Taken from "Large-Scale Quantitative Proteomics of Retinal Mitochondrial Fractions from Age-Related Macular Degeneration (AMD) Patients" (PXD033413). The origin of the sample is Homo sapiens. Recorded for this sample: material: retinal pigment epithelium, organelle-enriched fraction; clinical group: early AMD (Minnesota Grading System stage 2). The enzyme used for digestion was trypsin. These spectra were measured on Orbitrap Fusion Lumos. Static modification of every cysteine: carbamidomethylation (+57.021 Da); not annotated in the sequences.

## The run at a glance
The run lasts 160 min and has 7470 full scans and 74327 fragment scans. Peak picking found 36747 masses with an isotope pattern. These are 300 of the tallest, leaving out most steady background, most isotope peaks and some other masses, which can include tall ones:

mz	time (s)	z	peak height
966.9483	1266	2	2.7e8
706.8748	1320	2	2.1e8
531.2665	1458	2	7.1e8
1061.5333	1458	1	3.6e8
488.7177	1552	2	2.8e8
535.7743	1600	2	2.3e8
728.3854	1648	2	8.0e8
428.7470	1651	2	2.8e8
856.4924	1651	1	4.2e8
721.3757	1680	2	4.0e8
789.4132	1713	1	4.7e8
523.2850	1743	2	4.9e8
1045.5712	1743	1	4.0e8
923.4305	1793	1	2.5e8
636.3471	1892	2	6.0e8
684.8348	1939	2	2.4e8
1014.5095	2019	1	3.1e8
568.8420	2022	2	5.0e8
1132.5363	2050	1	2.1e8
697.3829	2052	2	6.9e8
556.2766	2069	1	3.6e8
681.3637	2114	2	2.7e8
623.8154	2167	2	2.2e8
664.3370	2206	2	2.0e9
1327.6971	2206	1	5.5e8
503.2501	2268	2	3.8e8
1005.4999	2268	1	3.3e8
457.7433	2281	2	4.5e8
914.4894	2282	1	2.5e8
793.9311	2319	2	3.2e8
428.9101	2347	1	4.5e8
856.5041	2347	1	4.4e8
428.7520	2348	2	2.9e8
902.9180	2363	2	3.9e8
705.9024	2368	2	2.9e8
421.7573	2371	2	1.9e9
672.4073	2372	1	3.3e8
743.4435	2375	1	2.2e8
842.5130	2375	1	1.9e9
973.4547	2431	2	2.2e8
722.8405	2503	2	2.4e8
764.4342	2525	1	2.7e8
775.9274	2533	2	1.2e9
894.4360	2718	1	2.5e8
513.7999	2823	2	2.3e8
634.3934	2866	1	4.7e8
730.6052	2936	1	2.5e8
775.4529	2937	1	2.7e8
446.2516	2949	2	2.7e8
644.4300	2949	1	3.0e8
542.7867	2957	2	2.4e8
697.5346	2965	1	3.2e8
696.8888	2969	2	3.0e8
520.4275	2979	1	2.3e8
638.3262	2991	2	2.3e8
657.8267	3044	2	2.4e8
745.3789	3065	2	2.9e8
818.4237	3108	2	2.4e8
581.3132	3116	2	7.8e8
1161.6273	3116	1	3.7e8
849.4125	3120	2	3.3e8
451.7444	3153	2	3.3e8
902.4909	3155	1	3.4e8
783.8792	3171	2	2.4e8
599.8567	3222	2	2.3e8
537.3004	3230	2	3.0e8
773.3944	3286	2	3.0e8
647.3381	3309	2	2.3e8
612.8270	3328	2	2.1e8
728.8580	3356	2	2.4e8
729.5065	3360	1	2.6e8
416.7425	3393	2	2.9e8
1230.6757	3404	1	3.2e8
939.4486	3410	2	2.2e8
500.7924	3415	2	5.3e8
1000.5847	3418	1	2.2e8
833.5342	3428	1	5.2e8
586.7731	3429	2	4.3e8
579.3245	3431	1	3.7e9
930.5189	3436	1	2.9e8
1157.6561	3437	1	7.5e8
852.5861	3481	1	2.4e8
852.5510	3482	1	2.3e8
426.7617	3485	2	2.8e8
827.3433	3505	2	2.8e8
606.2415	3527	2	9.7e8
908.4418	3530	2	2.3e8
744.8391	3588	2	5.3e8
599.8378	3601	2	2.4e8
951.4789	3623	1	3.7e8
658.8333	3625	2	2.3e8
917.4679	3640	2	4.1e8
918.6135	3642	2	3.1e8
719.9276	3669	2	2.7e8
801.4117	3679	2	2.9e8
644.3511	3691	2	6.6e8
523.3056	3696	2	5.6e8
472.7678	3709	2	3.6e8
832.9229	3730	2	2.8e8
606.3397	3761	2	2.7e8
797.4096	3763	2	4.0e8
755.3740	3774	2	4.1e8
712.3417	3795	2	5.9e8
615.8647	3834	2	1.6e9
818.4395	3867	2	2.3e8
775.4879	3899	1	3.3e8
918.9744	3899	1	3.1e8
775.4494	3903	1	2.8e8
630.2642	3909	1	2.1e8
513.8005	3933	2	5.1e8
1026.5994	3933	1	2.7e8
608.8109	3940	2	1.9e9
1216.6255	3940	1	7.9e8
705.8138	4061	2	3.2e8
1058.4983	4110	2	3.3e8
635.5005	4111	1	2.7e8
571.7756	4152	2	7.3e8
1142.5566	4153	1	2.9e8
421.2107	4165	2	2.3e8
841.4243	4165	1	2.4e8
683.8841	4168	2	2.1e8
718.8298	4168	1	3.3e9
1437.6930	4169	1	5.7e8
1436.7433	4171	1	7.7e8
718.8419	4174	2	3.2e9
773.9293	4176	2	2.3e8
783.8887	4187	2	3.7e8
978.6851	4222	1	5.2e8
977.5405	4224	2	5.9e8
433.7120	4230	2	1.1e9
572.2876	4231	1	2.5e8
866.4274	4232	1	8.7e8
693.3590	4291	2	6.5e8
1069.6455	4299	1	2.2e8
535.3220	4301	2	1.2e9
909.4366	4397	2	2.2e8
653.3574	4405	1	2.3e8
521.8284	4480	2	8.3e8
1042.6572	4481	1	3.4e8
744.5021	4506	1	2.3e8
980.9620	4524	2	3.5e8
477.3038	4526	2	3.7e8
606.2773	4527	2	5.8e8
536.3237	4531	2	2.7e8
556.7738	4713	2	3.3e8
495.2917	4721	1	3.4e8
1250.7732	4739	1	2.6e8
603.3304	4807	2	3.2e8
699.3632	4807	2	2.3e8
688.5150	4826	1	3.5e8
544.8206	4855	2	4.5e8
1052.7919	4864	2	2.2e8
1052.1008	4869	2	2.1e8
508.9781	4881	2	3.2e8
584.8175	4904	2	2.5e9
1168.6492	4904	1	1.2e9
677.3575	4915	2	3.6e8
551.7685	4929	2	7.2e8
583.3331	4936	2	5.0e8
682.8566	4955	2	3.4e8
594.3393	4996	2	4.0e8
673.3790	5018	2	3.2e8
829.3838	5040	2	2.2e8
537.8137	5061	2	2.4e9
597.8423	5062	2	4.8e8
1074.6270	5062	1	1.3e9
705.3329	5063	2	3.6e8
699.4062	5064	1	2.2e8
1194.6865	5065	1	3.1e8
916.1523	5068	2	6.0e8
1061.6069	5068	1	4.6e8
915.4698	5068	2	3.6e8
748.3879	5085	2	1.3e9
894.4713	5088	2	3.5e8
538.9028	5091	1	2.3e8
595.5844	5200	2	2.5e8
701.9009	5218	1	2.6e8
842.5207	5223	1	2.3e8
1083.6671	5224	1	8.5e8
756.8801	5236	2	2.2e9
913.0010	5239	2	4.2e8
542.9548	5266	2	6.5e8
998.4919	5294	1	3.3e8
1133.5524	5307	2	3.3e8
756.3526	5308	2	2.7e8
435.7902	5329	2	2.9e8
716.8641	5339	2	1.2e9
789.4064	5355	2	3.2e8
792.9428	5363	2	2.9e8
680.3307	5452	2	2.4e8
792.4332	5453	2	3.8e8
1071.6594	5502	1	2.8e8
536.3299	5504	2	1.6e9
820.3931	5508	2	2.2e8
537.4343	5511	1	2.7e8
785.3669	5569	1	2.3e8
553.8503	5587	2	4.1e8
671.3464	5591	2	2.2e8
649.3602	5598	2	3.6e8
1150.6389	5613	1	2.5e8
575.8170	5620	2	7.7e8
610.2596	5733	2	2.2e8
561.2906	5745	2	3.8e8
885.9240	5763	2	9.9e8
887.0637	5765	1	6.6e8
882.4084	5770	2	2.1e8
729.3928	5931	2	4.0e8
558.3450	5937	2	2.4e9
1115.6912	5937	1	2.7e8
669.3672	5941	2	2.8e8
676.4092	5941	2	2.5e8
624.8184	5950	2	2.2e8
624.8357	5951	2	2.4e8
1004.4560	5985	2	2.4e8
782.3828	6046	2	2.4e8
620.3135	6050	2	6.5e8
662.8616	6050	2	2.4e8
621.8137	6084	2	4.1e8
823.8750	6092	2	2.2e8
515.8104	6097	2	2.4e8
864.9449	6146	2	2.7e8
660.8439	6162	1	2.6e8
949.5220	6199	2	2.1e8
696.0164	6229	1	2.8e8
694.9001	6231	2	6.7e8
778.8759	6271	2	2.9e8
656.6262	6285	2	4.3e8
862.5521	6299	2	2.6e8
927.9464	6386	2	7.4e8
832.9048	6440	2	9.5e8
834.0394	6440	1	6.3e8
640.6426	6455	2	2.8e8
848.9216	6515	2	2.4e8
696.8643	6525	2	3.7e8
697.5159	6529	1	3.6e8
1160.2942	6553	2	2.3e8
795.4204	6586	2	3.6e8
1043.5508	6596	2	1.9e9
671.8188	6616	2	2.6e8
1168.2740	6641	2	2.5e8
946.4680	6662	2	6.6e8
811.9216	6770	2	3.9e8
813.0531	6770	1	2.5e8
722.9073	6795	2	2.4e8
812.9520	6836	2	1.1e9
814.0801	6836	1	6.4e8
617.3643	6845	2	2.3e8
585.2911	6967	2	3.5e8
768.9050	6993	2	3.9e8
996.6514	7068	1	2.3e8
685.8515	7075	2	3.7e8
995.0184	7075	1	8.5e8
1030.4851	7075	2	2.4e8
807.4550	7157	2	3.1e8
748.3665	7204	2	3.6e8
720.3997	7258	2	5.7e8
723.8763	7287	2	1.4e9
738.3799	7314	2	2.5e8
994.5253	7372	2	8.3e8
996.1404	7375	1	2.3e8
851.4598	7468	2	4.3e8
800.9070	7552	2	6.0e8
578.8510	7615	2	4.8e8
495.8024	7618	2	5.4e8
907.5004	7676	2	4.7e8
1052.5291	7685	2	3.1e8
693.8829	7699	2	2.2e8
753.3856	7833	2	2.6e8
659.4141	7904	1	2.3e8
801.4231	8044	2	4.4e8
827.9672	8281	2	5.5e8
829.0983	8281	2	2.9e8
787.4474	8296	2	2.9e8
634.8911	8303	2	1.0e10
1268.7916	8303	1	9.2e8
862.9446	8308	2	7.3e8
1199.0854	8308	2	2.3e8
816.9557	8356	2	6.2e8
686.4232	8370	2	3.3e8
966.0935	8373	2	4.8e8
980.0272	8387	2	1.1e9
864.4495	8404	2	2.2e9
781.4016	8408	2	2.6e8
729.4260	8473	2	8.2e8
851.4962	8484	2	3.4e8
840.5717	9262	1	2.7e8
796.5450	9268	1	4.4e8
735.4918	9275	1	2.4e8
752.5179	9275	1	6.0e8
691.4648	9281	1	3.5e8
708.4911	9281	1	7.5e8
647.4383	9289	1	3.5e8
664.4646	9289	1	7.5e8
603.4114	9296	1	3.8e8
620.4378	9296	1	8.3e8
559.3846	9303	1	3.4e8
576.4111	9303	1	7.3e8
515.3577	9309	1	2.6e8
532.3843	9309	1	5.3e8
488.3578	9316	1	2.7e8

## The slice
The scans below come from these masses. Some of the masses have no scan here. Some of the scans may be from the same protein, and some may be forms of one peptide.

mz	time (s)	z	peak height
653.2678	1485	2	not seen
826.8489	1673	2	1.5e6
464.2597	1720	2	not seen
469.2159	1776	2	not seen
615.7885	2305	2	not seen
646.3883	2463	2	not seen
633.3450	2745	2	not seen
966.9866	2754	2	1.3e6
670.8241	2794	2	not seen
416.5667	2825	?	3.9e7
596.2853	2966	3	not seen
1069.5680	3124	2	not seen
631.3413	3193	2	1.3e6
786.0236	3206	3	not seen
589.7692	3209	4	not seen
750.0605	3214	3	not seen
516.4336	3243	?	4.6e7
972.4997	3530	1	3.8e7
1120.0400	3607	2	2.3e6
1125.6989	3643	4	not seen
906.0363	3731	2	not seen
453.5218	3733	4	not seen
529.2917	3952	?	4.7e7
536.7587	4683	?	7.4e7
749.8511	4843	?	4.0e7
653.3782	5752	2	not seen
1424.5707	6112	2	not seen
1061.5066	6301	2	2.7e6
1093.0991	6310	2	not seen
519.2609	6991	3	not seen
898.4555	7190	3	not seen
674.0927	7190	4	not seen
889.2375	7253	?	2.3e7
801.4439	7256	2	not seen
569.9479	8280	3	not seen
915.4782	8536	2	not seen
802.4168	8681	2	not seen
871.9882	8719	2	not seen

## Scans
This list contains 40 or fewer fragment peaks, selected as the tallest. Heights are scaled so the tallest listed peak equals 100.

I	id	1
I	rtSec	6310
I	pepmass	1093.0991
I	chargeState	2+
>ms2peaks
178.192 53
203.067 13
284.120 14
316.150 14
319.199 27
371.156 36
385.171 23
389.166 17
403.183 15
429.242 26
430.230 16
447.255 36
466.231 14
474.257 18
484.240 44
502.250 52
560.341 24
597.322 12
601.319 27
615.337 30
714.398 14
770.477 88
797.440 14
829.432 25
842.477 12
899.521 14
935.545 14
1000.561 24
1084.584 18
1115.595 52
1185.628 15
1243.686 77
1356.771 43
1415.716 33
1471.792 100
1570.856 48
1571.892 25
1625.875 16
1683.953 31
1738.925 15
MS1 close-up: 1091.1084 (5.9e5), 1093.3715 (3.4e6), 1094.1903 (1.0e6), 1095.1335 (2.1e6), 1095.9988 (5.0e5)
Peptide matches:
  ISDSVLVDIKDTEPLIQTAK (almost certain)
From: T-complex protein 1 subunit epsilon (CCT5, P48643)
Identified fragments: 1471.792 y13; 770.477 y7; 1243.686 y11; 1115.595 y10; 502.250 b5; 1570.856 y14; 484.240 b5-H2O; 1356.771 y12; 447.255 y4; 1415.716 b13; 1683.953 y15; 615.337 b6; 319.199 y3; 429.242 y4-H2O; 829.432 b8; 1000.561 y9; 560.341 y5; 385.171 b4-H2O; 474.257 a5; 1084.584 precursor-NH3++; 389.166 internal SDSV; 1625.875 b15; 430.230 y4-NH3; 1185.628 b11; 403.183 b4; 1738.925 b16; 316.150 b3; 714.398 b7; 899.521 y8; 935.545 y17++; 203.067 internal SD; 842.477 y15++; 597.322 b6-H2O

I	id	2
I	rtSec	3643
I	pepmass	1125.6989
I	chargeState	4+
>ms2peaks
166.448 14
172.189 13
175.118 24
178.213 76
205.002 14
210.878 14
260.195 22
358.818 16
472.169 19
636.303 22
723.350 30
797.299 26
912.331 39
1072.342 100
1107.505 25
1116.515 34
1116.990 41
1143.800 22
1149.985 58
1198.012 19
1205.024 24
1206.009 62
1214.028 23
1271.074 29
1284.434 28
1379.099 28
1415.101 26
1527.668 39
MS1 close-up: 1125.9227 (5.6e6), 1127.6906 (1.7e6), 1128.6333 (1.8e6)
Peptide matches:
  HCNQEQDCPDGSDEAGCLQGLNECLHNNGGCSHICTDLK (about even)
From: Low-density lipoprotein receptor-related protein 8 (LRP8, Q14114), if the peptide is right
Identified fragments: 1072.342 b8; 1149.985 y20++; 912.331 b7; 1527.668 y27-H2O++; 1379.099 y24++; 1284.434 b10; 797.299 b6; 1205.024 y21-H2O++; 1214.028 y21++; 636.303 y5; 260.195 y2; 472.169 internal PDGSD

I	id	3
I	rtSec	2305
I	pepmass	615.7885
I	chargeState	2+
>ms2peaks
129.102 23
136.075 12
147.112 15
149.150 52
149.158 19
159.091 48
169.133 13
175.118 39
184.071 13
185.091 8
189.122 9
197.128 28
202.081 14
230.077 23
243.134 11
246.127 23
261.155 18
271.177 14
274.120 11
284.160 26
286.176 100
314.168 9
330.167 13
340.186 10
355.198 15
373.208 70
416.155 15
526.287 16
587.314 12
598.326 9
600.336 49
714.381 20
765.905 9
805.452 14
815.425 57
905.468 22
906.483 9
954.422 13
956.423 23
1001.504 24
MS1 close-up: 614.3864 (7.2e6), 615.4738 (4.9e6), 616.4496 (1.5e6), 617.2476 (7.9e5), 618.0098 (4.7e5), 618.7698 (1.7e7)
Peptide matches:
  NDWTNPEINK (almost certain)
From: ER membrane protein complex subunit 8 (EMC8, O43402)
Identified fragments: 815.425 y7; 600.336 y5; 159.091 immonium W; 1001.504 y8; 129.102 y1-H2O; 230.077 b2; 714.381 y6; 261.155 y2; 147.112 y1; 416.155 b3; 202.081 a2; 340.186 internal PEI

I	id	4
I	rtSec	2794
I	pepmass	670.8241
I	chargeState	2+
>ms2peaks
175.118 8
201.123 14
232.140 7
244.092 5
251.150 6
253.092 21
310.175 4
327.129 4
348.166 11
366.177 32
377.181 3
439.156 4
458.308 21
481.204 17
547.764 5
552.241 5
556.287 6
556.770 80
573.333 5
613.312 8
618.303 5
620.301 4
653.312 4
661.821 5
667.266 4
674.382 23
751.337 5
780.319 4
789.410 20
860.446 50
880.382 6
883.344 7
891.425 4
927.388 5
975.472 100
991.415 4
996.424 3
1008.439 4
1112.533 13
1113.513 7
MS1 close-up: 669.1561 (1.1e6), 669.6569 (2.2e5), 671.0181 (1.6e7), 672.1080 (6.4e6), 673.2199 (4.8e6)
Peptide matches:
  DLHDAN[Deamidated]TDLIGR (almost certain)
From: Monocarboxylate transporter 1 (SLC16A1, P53985)
Identified fragments: 975.472 y9; 556.770 y10++; 860.446 y8; 366.177 b3; 674.382 y6; 458.308 y4; 253.092 internal HD; 789.410 y7; 481.204 b4; 201.123 a2; 1112.533 y10; 348.166 b3-H2O; 613.312 y11++; 175.118 y1; 232.140 y2; 883.344 b8; 251.150 internal LH; 547.764 y10-H2O++; 573.333 y5; 552.241 b5; 661.821 precursor-H2O++; 439.156 internal HDAN[Deamidated]; 667.266 b6; 996.424 b9

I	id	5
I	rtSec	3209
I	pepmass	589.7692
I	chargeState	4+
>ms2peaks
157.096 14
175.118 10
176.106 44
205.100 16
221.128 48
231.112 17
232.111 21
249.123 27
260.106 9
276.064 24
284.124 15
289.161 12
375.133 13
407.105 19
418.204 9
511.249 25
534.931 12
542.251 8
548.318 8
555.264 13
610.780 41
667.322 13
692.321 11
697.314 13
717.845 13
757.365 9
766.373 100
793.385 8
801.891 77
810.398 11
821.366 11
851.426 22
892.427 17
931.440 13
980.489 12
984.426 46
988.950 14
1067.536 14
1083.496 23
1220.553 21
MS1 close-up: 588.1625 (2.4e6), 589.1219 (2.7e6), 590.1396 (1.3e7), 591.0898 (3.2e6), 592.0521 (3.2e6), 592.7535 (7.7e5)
Peptide matches:
  FTMDCVAPTIHVYEHHENR (almost certain)
From: ER membrane protein complex subunit 8 (EMC8, O43402)
Identified fragments: 766.373 y12++; 801.891 y13++; 221.128 a2; 984.426 y7; 610.780 y9++; 249.123 b2; 511.249 y12+++; 276.064 internal DC; 1083.496 y8; 851.426 y14++; 232.111 internal CV-CO; 1220.553 y9; 407.105 internal MDC; 231.112 b2-H2O; 988.950 y16++; 555.264 y4; 667.322 y10++; 931.440 y15++; 717.845 y11++; 375.133 internal DCV; 534.931 y13+++; 289.161 y2; 821.366 y6; 692.321 y5; 175.118 y1; 757.365 y12-H2O++; 260.106 internal CV; 418.204 y3; 793.385 y13-NH3++; 542.251 y8++; 548.318 internal PTIHV

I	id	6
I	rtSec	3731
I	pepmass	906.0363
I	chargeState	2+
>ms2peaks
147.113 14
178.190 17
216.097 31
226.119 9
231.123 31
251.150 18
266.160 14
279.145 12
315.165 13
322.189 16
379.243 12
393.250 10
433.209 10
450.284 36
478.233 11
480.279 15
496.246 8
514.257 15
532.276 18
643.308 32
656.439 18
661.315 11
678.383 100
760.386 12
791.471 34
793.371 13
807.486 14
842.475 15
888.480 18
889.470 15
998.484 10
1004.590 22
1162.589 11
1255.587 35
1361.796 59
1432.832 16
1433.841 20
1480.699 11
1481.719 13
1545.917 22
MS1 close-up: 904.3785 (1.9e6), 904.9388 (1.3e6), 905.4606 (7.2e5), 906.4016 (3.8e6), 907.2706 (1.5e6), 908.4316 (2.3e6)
Peptide matches:
  KHLAPFLPNHPVISLK (highly likely)
From: Glycine dehydrogenase (decarboxylating), mitochondrial (GLDC, P23378)
Identified fragments: 1361.796 y12; 450.284 b4; 1545.917 y14; 1004.590 y9; 1433.841 y13 M+1; 656.439 y6; 322.189 internal HLA; 1432.832 y13; 147.113 y1; 266.160 b2; 807.486 b7; 379.243 b3

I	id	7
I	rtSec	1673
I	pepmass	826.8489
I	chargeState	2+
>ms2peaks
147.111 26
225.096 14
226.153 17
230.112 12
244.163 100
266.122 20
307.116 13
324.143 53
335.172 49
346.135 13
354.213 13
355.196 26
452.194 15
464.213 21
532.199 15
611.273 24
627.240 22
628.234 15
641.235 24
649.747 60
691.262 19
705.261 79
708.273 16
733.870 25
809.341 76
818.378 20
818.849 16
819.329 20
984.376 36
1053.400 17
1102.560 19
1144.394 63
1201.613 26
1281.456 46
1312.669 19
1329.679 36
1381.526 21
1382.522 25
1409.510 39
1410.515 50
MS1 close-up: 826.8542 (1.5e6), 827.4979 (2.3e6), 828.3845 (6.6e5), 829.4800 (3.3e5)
Peptide matches:
  CDRFEFECHQPK (almost certain)
From: Sortilin-related receptor (SORL1, Q92673)
Identified fragments: 244.163 y2; 705.261 b10++; 1144.394 b8; 1410.515 b10 M+1; 1281.456 b9; 1409.510 b10; 984.376 b7; 355.196 y3-NH3; 147.111 y1; 1382.522 a10 M+1; 611.273 y9++; 641.235 b9++; 1381.526 a10; 464.213 y7-H2O++; 226.153 y2-H2O; 708.273 b5

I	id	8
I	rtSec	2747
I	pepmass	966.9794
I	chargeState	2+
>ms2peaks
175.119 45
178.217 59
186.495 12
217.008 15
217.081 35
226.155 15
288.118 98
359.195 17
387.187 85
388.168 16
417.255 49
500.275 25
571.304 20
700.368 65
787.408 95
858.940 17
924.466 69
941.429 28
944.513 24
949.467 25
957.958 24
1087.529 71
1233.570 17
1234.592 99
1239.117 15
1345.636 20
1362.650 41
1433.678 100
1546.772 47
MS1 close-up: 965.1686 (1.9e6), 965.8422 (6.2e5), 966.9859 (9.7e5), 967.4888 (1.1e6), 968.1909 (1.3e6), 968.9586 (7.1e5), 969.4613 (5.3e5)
Peptide matches:
  SEAVIAQFYHSPADNKR (almost certain)
From: Sortilin-related receptor (SORL1, Q92673)
Identified fragments: 1433.678 y12; 1234.592 y10; 288.118 b3; 787.408 y7; 387.187 b4; 1087.529 y9; 924.466 y8; 700.368 y6; 417.255 y3; 1546.772 y13; 175.119 y1; 1362.650 y11; 217.081 b2; 500.275 b5; 957.958 precursor-H2O++; 571.304 b6; 1345.636 y11-NH3; 858.940 y15++; 1233.570 b11

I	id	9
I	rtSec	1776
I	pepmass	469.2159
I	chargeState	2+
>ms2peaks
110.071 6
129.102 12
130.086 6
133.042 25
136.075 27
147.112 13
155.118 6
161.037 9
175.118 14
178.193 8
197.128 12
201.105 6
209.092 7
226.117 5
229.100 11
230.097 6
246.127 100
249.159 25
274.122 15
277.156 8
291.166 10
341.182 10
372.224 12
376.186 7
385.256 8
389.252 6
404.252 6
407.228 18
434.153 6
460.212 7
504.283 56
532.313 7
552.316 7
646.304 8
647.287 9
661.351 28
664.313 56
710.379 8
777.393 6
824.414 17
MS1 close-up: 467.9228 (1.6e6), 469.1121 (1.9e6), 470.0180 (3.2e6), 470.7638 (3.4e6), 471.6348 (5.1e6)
Peptide matches:
  CICPPYK (almost certain)
From: Transmembrane protein 9B (TMEM9B, Q9NQ34)
Identified fragments: 246.127 a2; 504.283 y4; 664.313 y5; 136.075 immonium Y; 133.042 a1; 407.228 y3; 274.122 b2; 147.112 y1; 129.102 y1-H2O; 647.287 y5-NH3; 460.212 precursor-H2O++; 130.086 y1-NH3; 434.153 b3; 777.393 y6
Probably co-isolated: LYEQLSGK, charge 2, m/z 469.25; its peaks: 277.156 b2; 291.166 y3; 404.252 y4; 661.351 y6; 824.414 y7

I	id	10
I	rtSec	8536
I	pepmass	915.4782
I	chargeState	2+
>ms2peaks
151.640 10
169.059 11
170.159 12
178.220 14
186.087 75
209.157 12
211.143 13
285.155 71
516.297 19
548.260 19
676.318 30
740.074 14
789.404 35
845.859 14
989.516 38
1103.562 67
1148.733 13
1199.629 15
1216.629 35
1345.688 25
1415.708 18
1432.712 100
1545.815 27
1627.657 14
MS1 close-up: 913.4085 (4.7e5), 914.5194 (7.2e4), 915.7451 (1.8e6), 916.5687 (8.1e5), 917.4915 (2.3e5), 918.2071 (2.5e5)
Peptide matches:
  ANVISELNSILQQMNR (almost certain)
From: SH3 and multiple ankyrin repeat domains protein 2 (SHANK2, Q9UPX8)
Identified fragments: 1432.712 y12; 186.087 b2; 285.155 b3; 1103.562 y9; 989.516 y8; 1216.629 y10; 789.404 y6; 676.318 y5; 1545.815 y13; 1345.688 y11; 548.260 y4; 1415.708 y12-NH3; 1199.629 y10-NH3; 169.059 b2-NH3

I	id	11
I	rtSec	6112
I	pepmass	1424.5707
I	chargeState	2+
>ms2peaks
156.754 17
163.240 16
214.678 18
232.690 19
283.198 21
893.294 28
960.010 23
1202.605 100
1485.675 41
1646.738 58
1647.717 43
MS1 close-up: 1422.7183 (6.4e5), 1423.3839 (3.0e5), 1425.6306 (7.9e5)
Peptide matches:
  MVCCSAWSEDHPVCNLFTCGFDR (about even)
From: WD repeat-containing protein 37 (WDR37, Q9Y2I8), if the peptide is right
Identified fragments: 1485.675 y12

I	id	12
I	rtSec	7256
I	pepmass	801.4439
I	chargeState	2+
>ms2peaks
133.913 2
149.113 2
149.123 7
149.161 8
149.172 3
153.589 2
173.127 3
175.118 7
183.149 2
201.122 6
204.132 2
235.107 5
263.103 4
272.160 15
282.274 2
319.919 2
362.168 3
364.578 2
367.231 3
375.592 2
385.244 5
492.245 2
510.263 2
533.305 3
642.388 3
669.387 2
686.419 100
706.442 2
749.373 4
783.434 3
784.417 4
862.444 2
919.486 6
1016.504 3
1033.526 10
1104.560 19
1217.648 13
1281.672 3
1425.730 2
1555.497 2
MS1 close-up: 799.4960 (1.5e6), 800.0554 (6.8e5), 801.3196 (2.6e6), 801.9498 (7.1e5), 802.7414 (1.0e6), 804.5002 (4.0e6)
Peptide matches:
  SLALLANGLTDLSSAR (almost certain)
From: Monocarboxylate transporter 3 (SLC16A8, O95907)
Identified fragments: 1104.560 y11; 272.160 b3; 1217.648 y12; 1033.526 y10; 175.118 y1; 201.122 b2; 919.486 y9; 385.244 b4; 749.373 y7; 1016.504 y10-NH3; 367.231 b4-H2O; 173.127 a2; 533.305 y5

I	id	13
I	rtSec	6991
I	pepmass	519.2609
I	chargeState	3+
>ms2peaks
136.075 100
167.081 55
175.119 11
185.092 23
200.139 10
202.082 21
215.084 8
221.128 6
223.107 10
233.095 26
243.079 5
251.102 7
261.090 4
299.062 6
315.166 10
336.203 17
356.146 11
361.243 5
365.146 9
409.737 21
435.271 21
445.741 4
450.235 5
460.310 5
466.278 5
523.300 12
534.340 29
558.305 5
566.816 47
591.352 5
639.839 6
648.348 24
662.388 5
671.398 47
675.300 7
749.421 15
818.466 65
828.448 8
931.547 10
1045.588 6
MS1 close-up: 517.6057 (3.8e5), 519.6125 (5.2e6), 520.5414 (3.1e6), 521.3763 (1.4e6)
Peptide matches:
  EMYSNIFHVFIR (almost certain)
From: Mitochondrial coenzyme A transporter SLC25A42 (SLC25A42, Q86VD7)
Identified fragments: 136.075 immonium Y; 818.466 y6; 671.398 y5; 566.816 y9++; 534.340 y4; 233.095 a2; 648.348 y10++; 435.271 y3; 202.082 internal SN; 409.737 y6++; 336.203 y5++; 523.300 y8++; 175.119 y1; 315.166 internal SNI; 931.547 y7; 223.107 internal YS-CO; 365.146 internal YSN; 251.102 internal YS; 639.839 y10-NH3++; 1045.588 y8; 558.305 y9-NH3++; 466.278 y7++; 243.079 b2-H2O; 261.090 b2

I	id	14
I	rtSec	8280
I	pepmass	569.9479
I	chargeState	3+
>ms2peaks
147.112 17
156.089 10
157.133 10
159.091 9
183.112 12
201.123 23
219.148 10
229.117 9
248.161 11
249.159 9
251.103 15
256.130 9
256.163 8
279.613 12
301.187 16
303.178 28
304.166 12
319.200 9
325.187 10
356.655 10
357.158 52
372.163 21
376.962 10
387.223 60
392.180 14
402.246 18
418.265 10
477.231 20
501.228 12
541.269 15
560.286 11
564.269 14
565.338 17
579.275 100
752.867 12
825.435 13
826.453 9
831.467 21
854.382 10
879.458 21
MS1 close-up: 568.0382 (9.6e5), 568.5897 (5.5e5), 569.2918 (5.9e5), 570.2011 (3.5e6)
Peptide matches: unassigned

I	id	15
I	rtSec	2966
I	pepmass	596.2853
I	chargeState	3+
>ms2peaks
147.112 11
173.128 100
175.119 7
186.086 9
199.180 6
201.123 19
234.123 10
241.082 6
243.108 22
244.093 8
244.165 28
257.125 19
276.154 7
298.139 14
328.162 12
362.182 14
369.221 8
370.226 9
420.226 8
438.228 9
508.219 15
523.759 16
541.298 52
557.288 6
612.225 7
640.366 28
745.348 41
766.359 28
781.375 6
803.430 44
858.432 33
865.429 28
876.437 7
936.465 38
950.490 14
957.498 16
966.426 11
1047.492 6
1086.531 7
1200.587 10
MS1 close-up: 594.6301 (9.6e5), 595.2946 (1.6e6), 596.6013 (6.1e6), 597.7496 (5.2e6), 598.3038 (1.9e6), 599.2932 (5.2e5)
Peptide matches:
  SLEEQNEVIGMHAAMK (almost certain)
From: Protein adenylyltransferase FICD (FICD, Q9BVA6)
Identified fragments: 173.128 a2; 745.348 y7; 858.432 y8; 201.123 b2; 957.498 y9; 147.112 y1; 1200.587 y11; 420.226 y4; 1086.531 y10; 557.288 y5

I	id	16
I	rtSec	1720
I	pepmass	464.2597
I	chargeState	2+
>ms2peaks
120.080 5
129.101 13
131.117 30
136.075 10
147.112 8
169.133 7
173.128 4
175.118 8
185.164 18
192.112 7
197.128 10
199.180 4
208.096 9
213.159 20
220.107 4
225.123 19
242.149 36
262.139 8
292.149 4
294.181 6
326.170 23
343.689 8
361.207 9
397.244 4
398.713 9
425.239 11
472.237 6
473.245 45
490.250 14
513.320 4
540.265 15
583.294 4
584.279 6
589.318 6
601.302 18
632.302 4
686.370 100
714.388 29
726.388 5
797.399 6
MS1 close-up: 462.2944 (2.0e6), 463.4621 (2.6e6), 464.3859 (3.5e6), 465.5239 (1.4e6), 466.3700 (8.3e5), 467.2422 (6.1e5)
Peptide matches:
  IQPVEVDK (almost certain)
From: Glycine dehydrogenase (decarboxylating), mitochondrial (GLDC, P23378)
Identified fragments: 686.370 y6; 242.149 b2; 326.170 internal PVE; 225.123 b2-NH3; 540.265 internal PVEVD; 490.250 y4; 129.101 y1-H2O; 425.239 internal PVEV; 197.128 internal PV; 361.207 y3; 398.713 y7-H2O++; 147.112 y1; 343.689 y6++; 262.139 y2; 169.133 internal PV-CO; 797.399 y7-NH3; 472.237 y4-H2O; 589.318 y5

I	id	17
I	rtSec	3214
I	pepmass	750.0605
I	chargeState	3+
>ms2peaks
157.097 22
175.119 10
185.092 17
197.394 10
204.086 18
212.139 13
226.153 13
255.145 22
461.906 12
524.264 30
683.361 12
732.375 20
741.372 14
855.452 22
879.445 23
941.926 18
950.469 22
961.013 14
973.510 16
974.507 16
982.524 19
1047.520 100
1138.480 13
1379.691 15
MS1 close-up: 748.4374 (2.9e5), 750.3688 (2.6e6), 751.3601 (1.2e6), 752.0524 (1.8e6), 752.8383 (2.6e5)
Peptide matches:
  SPTPRVYGTIKPAFNQNSAAK isolated at M+1 (highly likely)
From: SH3 and multiple ankyrin repeat domains protein 2 (SHANK2, Q9UPX8)
Identified fragments: 1047.520 y10; 524.264 y10++; 157.097 a2; 950.469 y9; 185.092 b2; 226.153 internal KP

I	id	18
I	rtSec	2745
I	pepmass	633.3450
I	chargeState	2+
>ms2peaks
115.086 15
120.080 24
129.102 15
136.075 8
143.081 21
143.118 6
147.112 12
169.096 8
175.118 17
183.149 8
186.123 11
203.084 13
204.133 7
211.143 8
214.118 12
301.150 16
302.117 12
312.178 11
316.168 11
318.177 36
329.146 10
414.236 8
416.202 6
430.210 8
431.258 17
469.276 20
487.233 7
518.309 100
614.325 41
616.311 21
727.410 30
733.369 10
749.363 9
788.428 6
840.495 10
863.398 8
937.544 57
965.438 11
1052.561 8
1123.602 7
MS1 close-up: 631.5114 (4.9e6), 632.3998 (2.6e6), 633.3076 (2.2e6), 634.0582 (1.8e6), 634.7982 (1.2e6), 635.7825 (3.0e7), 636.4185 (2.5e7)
Peptide matches:
  AAADPLLGGQGPAK (almost certain)
From: Low-density lipoprotein receptor-related protein 8 (LRP8, Q14114)
Identified fragments: 937.544 y10; 614.325 y7; 727.410 y8; 143.081 b2; 469.276 y10++; 301.150 a4; 129.102 y1-H2O; 115.086 a2; 214.118 b3; 147.112 y1; 186.123 a3; 329.146 b4; 840.495 y9; 1052.561 y11; 1123.602 y12

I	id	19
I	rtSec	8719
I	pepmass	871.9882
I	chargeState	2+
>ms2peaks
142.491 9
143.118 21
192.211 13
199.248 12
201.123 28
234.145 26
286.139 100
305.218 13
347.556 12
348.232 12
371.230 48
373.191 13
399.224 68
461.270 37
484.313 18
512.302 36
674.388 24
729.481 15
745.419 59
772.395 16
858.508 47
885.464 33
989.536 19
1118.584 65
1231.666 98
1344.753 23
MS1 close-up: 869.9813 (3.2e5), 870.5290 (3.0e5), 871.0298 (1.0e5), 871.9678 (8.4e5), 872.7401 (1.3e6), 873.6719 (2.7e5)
Peptide matches:
  GIDIIIEMLANVNLSK (almost certain)
From: Quinone oxidoreductase (CRYZ, Q08257)
Identified fragments: 286.139 b3; 1231.666 y11; 399.224 b4; 1118.584 y10; 745.419 y7; 371.230 a4; 858.508 y8; 461.270 y4; 512.302 b5; 885.464 b8; 201.123 internal LS; 234.145 y2; 674.388 y6; 1344.753 y12; 143.118 a2; 989.536 y9; 484.313 a5

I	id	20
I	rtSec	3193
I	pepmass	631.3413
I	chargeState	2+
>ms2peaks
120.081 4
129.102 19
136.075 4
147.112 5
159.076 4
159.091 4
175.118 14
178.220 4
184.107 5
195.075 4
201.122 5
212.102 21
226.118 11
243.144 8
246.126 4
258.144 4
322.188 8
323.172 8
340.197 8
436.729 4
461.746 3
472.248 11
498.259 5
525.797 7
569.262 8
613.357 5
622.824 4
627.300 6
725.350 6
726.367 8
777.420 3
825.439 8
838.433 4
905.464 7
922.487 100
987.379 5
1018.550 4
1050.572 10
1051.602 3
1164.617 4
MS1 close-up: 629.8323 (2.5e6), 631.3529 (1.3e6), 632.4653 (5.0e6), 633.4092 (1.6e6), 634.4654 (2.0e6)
Peptide matches:
  PNKPVVEWHR (almost certain)
From: ADP-dependent glucokinase (ADPGK, Q9BRR6)
Identified fragments: 922.487 y7; 212.102 b2; 175.118 y1; 1050.572 y8; 243.144 internal NK; 340.197 b3; 726.367 y5; 323.172 b3-NH3; 322.188 b3-H2O; 825.439 y6; 905.464 y7-NH3; 525.797 y8++; 627.300 y4; 184.107 a2; 498.259 y3; 622.824 precursor-NH3++; 195.075 b2-NH3; 1164.617 y9; 159.091 immonium W; 461.746 y7++

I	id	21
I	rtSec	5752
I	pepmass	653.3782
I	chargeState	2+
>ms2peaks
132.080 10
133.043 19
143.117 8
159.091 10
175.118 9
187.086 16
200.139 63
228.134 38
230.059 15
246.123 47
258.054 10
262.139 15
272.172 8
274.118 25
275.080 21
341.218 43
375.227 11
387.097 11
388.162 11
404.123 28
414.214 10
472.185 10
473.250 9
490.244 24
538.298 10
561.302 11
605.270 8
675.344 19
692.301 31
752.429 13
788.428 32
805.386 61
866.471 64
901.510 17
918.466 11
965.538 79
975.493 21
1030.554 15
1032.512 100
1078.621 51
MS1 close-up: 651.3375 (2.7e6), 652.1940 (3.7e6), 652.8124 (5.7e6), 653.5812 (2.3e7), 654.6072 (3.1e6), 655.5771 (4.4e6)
Peptide matches:
  NLLVNTLYTVR (almost certain)
From: Sortilin-related receptor (SORL1, Q92673)
Identified fragments: 965.538 y8; 866.471 y7; 200.139 a2; 1078.621 y9; 341.218 b3; 228.134 b2; 752.429 y6; 538.298 y4; 175.118 y1
Probably co-isolated: SWGGILSDMSPR, charge 2, m/z 653.32; its peaks: 272.172 y2; 274.118 b2; 388.162 b4; 490.244 y4; 605.270 y5; 692.301 y6; 805.386 y7; 918.466 y8; 975.493 y9; 1032.512 y10

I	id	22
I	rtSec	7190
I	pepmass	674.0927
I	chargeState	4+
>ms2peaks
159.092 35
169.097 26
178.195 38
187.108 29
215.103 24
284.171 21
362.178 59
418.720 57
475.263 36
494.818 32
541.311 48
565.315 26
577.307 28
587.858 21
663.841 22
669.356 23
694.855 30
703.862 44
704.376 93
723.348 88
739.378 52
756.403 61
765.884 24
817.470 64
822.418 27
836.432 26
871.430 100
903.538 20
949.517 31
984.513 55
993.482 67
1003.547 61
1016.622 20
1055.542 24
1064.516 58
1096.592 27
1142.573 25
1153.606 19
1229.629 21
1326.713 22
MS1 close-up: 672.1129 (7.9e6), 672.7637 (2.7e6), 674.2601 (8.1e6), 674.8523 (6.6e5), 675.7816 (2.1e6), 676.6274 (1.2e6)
Peptide matches:
  VDPPEVYHLLFGPSSALDSQSGLHK (almost certain)
From: ATP-binding cassette sub-family A member 2 (ABCA2, Q9BZC7)
Identified fragments: 871.430 y8; 723.348 internal PPEVYH; 756.403 y7; 984.513 y9; 739.378 y7-NH3; 541.311 y5; 187.108 a2; 822.418 y16++; 1142.573 y11; 765.884 y15++; 215.103 b2; 1055.542 y10; 669.356 y6; 663.841 y13++; 284.171 y2; 1229.629 y12
Probably co-isolated: LNTHVKPLIWIESVIEK, charge 3, m/z 673.72; its peaks: 565.315 b5; 817.470 y7; 903.538 b8; 1003.547 y8; 1016.622 b9

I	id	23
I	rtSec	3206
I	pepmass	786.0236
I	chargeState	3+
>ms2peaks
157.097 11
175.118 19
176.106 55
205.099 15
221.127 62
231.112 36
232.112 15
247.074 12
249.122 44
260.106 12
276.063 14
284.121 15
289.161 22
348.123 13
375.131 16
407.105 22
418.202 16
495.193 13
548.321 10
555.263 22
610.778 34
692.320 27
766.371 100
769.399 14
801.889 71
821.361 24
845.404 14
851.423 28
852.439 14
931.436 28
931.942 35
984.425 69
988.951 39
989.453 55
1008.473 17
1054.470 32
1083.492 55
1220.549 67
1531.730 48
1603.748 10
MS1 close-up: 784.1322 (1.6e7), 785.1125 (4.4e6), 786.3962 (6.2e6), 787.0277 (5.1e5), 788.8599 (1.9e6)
Same neutral mass as scan 5, at another charge and at about the same time. Shared peaks include that scan's y8, y9, y9++, y12++, y13++, y14++, y15++ and y16++.
Peptide matches:
  FTMDCVAPTIHVYEHHENR (almost certain)
From: ER membrane protein complex subunit 8 (EMC8, O43402)
Identified fragments: 766.371 y12++; 801.889 y13++; 984.425 y7; 1220.549 y9; 221.127 a2; 989.453 y16++ M+1; 1083.492 y8; 1531.730 y12; 249.122 b2; 988.951 y16++; 231.112 b2-H2O; 931.942 y15++ M+1; 610.778 y9++; 1054.470 y17++; 931.436 y15++; 851.423 y14++; 692.320 y5; 821.361 y6; 407.105 internal MDC; 289.161 y2; 555.263 y4; 175.118 y1; 418.202 y3; 375.131 internal DCV; 232.112 internal CV-CO; 276.063 internal DC; 348.123 internal TMD; 495.193 b4; 260.106 internal CV; 247.074 internal MD

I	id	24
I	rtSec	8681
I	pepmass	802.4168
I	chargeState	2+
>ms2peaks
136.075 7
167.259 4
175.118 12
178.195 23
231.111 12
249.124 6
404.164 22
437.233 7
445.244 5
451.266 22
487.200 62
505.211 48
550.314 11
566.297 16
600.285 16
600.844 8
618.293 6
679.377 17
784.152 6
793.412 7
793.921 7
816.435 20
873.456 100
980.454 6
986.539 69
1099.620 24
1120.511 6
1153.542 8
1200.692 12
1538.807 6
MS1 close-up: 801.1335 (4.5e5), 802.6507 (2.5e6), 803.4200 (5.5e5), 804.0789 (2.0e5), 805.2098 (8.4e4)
Peptide matches:
  EHTHLLQSNQQLR (highly likely)
From: Centrosomal protein of 164 kDa (CEP164, Q9UPV0)
Identified fragments: 873.456 y7; 986.539 y8; 487.200 b4-H2O; 505.211 b4; 1099.620 y9; 600.285 b5-H2O; 175.118 y1; 550.314 y9++; 793.921 precursor-NH3++; 437.233 y7++; 793.412 precursor-H2O++; 618.293 b5

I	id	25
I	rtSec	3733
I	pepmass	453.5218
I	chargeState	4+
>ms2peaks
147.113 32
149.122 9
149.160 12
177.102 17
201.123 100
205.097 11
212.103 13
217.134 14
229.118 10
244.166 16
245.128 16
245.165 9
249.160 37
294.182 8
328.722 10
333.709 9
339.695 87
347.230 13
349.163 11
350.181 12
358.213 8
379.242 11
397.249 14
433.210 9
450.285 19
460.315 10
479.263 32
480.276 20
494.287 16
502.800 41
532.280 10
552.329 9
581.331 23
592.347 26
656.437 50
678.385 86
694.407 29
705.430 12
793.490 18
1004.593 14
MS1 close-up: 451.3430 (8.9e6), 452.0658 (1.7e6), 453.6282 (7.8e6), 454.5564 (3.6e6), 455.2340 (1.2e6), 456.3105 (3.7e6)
Same neutral mass as scan 6, in a different charge state and at about the same time. Shared peaks include that scan's b4, y1, y6 and y9.
Peptide matches:
  KHLAPFLPNHPVISLK (almost certain)
From: Glycine dehydrogenase (decarboxylating), mitochondrial (GLDC, P23378)
Identified fragments: 656.437 y6; 502.800 y9++; 147.113 y1; 694.407 b6; 450.285 b4; 793.490 y7; 494.287 y9-NH3++; 1004.593 y9; 397.249 y7++; 217.134 b4-NH3++; 347.230 y3; 349.163 internal PNH; 460.315 y4; 328.722 y6++; 358.213 internal PFL

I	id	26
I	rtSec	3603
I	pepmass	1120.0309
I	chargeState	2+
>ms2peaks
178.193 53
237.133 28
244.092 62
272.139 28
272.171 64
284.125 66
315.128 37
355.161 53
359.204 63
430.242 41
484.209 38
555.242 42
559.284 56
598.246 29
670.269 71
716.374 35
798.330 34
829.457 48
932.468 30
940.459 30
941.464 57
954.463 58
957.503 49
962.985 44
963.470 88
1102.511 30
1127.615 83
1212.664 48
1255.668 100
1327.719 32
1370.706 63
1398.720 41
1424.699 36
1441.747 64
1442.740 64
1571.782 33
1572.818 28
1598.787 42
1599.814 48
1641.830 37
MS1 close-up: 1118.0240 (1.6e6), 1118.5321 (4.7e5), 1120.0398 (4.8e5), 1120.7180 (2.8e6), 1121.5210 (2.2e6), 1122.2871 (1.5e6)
Peptide matches:
  AGDAPGEAEADGAGLQLR[Deamidated]EASPR (highly likely)
From: Monocarboxylate transporter 3 (SLC16A8, O95907)
Identified fragments: 1255.668 y12; 1127.615 y10; 284.125 internal DAP; 272.171 y2; 1442.740 y14 M+1; 1441.747 y14; 359.204 y3; 1370.706 y13; 244.092 b3; 954.463 y19-NH3++; 559.284 y5; 355.161 internal APGE; 957.503 y8; 829.457 y7; 962.985 y19++; 555.242 internal PGEAEA; 430.242 y4; 1641.830 y16; 315.128 b4; 1424.699 y14-NH3; 716.374 y6; 798.330 b9; 598.246 b7

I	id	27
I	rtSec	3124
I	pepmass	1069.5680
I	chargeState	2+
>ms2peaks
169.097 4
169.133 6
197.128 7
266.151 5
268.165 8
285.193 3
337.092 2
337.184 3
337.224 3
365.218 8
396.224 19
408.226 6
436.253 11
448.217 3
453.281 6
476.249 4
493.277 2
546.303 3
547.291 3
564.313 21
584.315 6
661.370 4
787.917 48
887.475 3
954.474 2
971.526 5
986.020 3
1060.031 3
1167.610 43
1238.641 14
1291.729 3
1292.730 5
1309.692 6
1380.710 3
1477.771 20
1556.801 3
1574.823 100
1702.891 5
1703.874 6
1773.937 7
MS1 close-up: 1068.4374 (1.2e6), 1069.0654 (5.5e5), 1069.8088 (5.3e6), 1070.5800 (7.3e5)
Peptide matches:
  PAPVAQPPAAAPPSAVGSSAAAPR (highly likely)
From: Coiled-coil-helix-coiled-coil-helix domain-containing protein 2 (CHCHD2, Q9Y6H1) (or a close relative)
Identified fragments: 1574.823 y18; 787.917 y18++; 1167.610 y13; 564.313 b6; 1477.771 y17; 396.224 internal PVAQ; 1238.641 y14; 436.253 b5; 268.165 internal APV; 365.218 b4; 1773.937 y20; 197.128 internal PV; 584.315 y13++; 169.133 internal PV-CO; 1309.692 y15; 408.226 internal PPAAA; 266.151 b3; 971.526 b11; 1702.891 y19; 661.370 b7; 169.097 b2; 1380.710 y16; 337.224 a4; 547.291 b6-NH3; 1556.801 y18-H2O; 887.475 y20++; 546.303 b6-H2O; 493.277 internal PVAQP

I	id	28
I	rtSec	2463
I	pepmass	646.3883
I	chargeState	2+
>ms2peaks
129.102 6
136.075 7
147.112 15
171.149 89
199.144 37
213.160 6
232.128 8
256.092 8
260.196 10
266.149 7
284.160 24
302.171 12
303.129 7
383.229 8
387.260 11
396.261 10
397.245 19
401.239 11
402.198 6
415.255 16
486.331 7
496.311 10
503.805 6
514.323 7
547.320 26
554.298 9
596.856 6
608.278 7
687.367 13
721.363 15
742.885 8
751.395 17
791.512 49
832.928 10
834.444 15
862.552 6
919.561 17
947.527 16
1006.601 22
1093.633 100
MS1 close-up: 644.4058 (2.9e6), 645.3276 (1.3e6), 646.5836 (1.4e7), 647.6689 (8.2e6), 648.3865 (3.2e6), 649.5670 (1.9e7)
Peptide matches:
  VVSSGAPHAILLK (almost certain)
From: All-trans-retinol 13,14-reductase (RETSAT, Q6NUM9)
Identified fragments: 1093.633 y11; 171.149 a2; 791.512 y7; 199.144 b2; 547.320 y11++; 1006.601 y10; 147.112 y1; 260.196 y2; 396.261 y7++; 303.129 internal SSGA; 503.805 y10++; 129.102 y1-H2O; 862.552 y8; 596.856 y12++

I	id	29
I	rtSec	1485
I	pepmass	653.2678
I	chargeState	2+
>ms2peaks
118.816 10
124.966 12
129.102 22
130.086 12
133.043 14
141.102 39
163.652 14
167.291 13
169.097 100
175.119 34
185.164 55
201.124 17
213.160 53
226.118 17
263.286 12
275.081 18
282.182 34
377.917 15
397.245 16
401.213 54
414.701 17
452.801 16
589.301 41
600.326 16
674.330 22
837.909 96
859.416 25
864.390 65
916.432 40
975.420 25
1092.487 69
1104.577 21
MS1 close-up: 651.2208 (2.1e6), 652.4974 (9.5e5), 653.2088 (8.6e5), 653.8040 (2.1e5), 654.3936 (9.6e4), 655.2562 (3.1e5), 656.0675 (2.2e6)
Peptide matches:
  CGGDGGGACIPER (almost certain)
From: Low-density lipoprotein receptor-related protein 8 (LRP8, Q14114)
Identified fragments: 401.213 y3; 916.432 y9; 175.119 y1; 859.416 y8; 674.330 y5; 275.081 b3; 133.043 a1

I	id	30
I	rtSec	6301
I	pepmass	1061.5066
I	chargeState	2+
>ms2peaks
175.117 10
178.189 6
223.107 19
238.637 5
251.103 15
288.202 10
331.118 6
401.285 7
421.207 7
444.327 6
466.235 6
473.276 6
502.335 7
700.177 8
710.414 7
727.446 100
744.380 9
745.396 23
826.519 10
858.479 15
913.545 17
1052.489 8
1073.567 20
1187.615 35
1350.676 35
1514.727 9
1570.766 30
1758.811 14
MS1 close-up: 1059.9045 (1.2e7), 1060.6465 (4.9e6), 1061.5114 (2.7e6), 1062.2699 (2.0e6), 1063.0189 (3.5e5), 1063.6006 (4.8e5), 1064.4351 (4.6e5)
Peptide matches:
  SYIGMGYYNCSVPQTILR (almost certain)
From: Glycine dehydrogenase (decarboxylating), mitochondrial (GLDC, P23378)
Identified fragments: 727.446 y6; 1350.676 y11; 1187.615 y10; 1570.766 y13; 1073.567 y9; 223.107 a2; 913.545 y8; 251.103 b2; 1758.811 y15; 288.202 y2; 175.117 y1; 826.519 y7; 1052.489 precursor-H2O++; 710.414 y6-NH3; 401.285 y3; 502.335 y4; 421.207 b4

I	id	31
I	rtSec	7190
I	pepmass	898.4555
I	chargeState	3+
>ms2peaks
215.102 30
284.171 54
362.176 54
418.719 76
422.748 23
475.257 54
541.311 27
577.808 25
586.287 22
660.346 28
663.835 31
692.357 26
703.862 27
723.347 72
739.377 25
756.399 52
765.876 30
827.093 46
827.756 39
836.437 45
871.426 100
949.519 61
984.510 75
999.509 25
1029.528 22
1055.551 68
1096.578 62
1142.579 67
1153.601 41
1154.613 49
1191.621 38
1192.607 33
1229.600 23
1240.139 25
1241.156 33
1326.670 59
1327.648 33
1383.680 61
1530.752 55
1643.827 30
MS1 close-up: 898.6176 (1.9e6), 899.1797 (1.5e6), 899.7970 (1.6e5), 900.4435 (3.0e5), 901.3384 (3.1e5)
The same neutral mass as scan 22, in a different charge state and at about the same time. The peaks in common include that scan's y5, y7, y8, y9, y10, y11, y13++ and y15++.
Peptide matches:
  VDPPEVYHLLFGPSSALDSQSGLHK (almost certain)
From: ATP-binding cassette sub-family A member 2 (ABCA2, Q9BZC7)
Identified fragments: 871.426 y8; 984.510 y9; 723.347 internal PPEVYH; 1055.551 y10; 1142.579 y11; 1383.680 y14; 1326.670 y13; 1530.752 y15; 284.171 y2; 756.399 y7; 827.093 y23+++; 1191.621 y22++; 663.835 y13++; 215.102 b2; 1643.827 y16; 765.876 y15++; 541.311 y5; 692.357 y14++; 1240.139 y23++; 739.377 y7-NH3; 1229.600 y12; 586.287 internal PPEVY

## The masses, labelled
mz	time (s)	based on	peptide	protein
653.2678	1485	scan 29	CGGDGGGACIPER	LRP8
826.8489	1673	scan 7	CDRFEFECHQPK	SORL1
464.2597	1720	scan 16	IQPVEVDK	GLDC
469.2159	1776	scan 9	CICPPYK	TMEM9B
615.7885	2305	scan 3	NDWTNPEINK	EMC8
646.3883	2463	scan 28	VVSSGAPHAILLK	RETSAT
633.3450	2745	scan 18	AAADPLLGGQGPAK	LRP8
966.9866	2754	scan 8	SEAVIAQFYHSPADNKR	SORL1
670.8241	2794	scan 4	DLHDAN[Deamidated]TDLIGR	SLC16A1
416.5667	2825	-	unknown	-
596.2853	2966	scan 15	SLEEQNEVIGMHAAMK	FICD
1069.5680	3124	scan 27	PAPVAQPPAAAPPSAVGSSAAAPR	CHCHD2 (or a close relative)
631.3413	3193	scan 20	PNKPVVEWHR	ADPGK
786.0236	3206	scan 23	FTMDCVAPTIHVYEHHENR	EMC8
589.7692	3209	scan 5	FTMDCVAPTIHVYEHHENR	EMC8
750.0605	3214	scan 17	SPTPRVYGTIKPAFNQNSAAK isolated at M+1	SHANK2
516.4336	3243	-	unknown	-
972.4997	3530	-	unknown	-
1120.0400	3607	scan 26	AGDAPGEAEADGAGLQLR[Deamidated]EASPR	SLC16A8
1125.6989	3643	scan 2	HCNQEQDCPDGSDEAGCLQGLNECLHNNGGCSHICTDLK (uncertain)	LRP8, if the peptide is right
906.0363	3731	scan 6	KHLAPFLPNHPVISLK	GLDC
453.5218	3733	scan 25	KHLAPFLPNHPVISLK	GLDC
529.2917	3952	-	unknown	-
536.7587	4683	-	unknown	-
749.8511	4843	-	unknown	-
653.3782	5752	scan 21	NLLVNTLYTVR	SORL1
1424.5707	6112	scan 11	MVCCSAWSEDHPVCNLFTCGFDR (uncertain)	WDR37, if the peptide is right
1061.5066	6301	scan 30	SYIGMGYYNCSVPQTILR	GLDC
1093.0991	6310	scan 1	ISDSVLVDIKDTEPLIQTAK	CCT5
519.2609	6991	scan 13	EMYSNIFHVFIR	SLC25A42
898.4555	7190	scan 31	VDPPEVYHLLFGPSSALDSQSGLHK	ABCA2
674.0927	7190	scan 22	VDPPEVYHLLFGPSSALDSQSGLHK	ABCA2
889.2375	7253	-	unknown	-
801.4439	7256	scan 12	SLALLANGLTDLSSAR	SLC16A8
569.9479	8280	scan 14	unknown	-
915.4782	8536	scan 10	ANVISELNSILQQMNR	SHANK2
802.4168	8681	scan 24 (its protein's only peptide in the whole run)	EHTHLLQSNQQLR	CEP164 (rests on one peptide)
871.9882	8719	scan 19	GIDIIIEMLANVNLSK	CRYZ

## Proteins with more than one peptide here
- Scans 3, 5 and 23: 2 peptides of ER membrane protein complex subunit 8 (EMC8, O43402). These scans cover residues 132-150 and 195-204 of its 210 residues.
- Scans 6, 16, 25 and 30: 3 peptides of Glycine dehydrogenase (decarboxylating), mitochondrial (GLDC, P23378). These scans cover residues 132-149, 665-672 and 774-789 of its 1020 residues.
- Scans 7, 8 and 21: 3 peptides of Sortilin-related receptor (SORL1, Q92673). These scans cover residues 160-176, 1471-1482 and 1712-1722 of its 2214 residues.
- Scans 10 and 17: 2 peptides of SH3 and multiple ankyrin repeat domains protein 2 (SHANK2, Q9UPX8). These scans cover residues 911-931 and 1621-1636 of its 1849 residues.
- Scans 12 and 26: 2 peptides of Monocarboxylate transporter 3 (SLC16A8, O95907). These scans cover residues 213-235 and 324-339 of its 504 residues.
- Scans 18 and 29: 2 peptides of Low-density lipoprotein receptor-related protein 8 (LRP8, Q14114). These scans cover residues 32-45 and 213-225 of its 963 residues. Scan 2 may belong here too.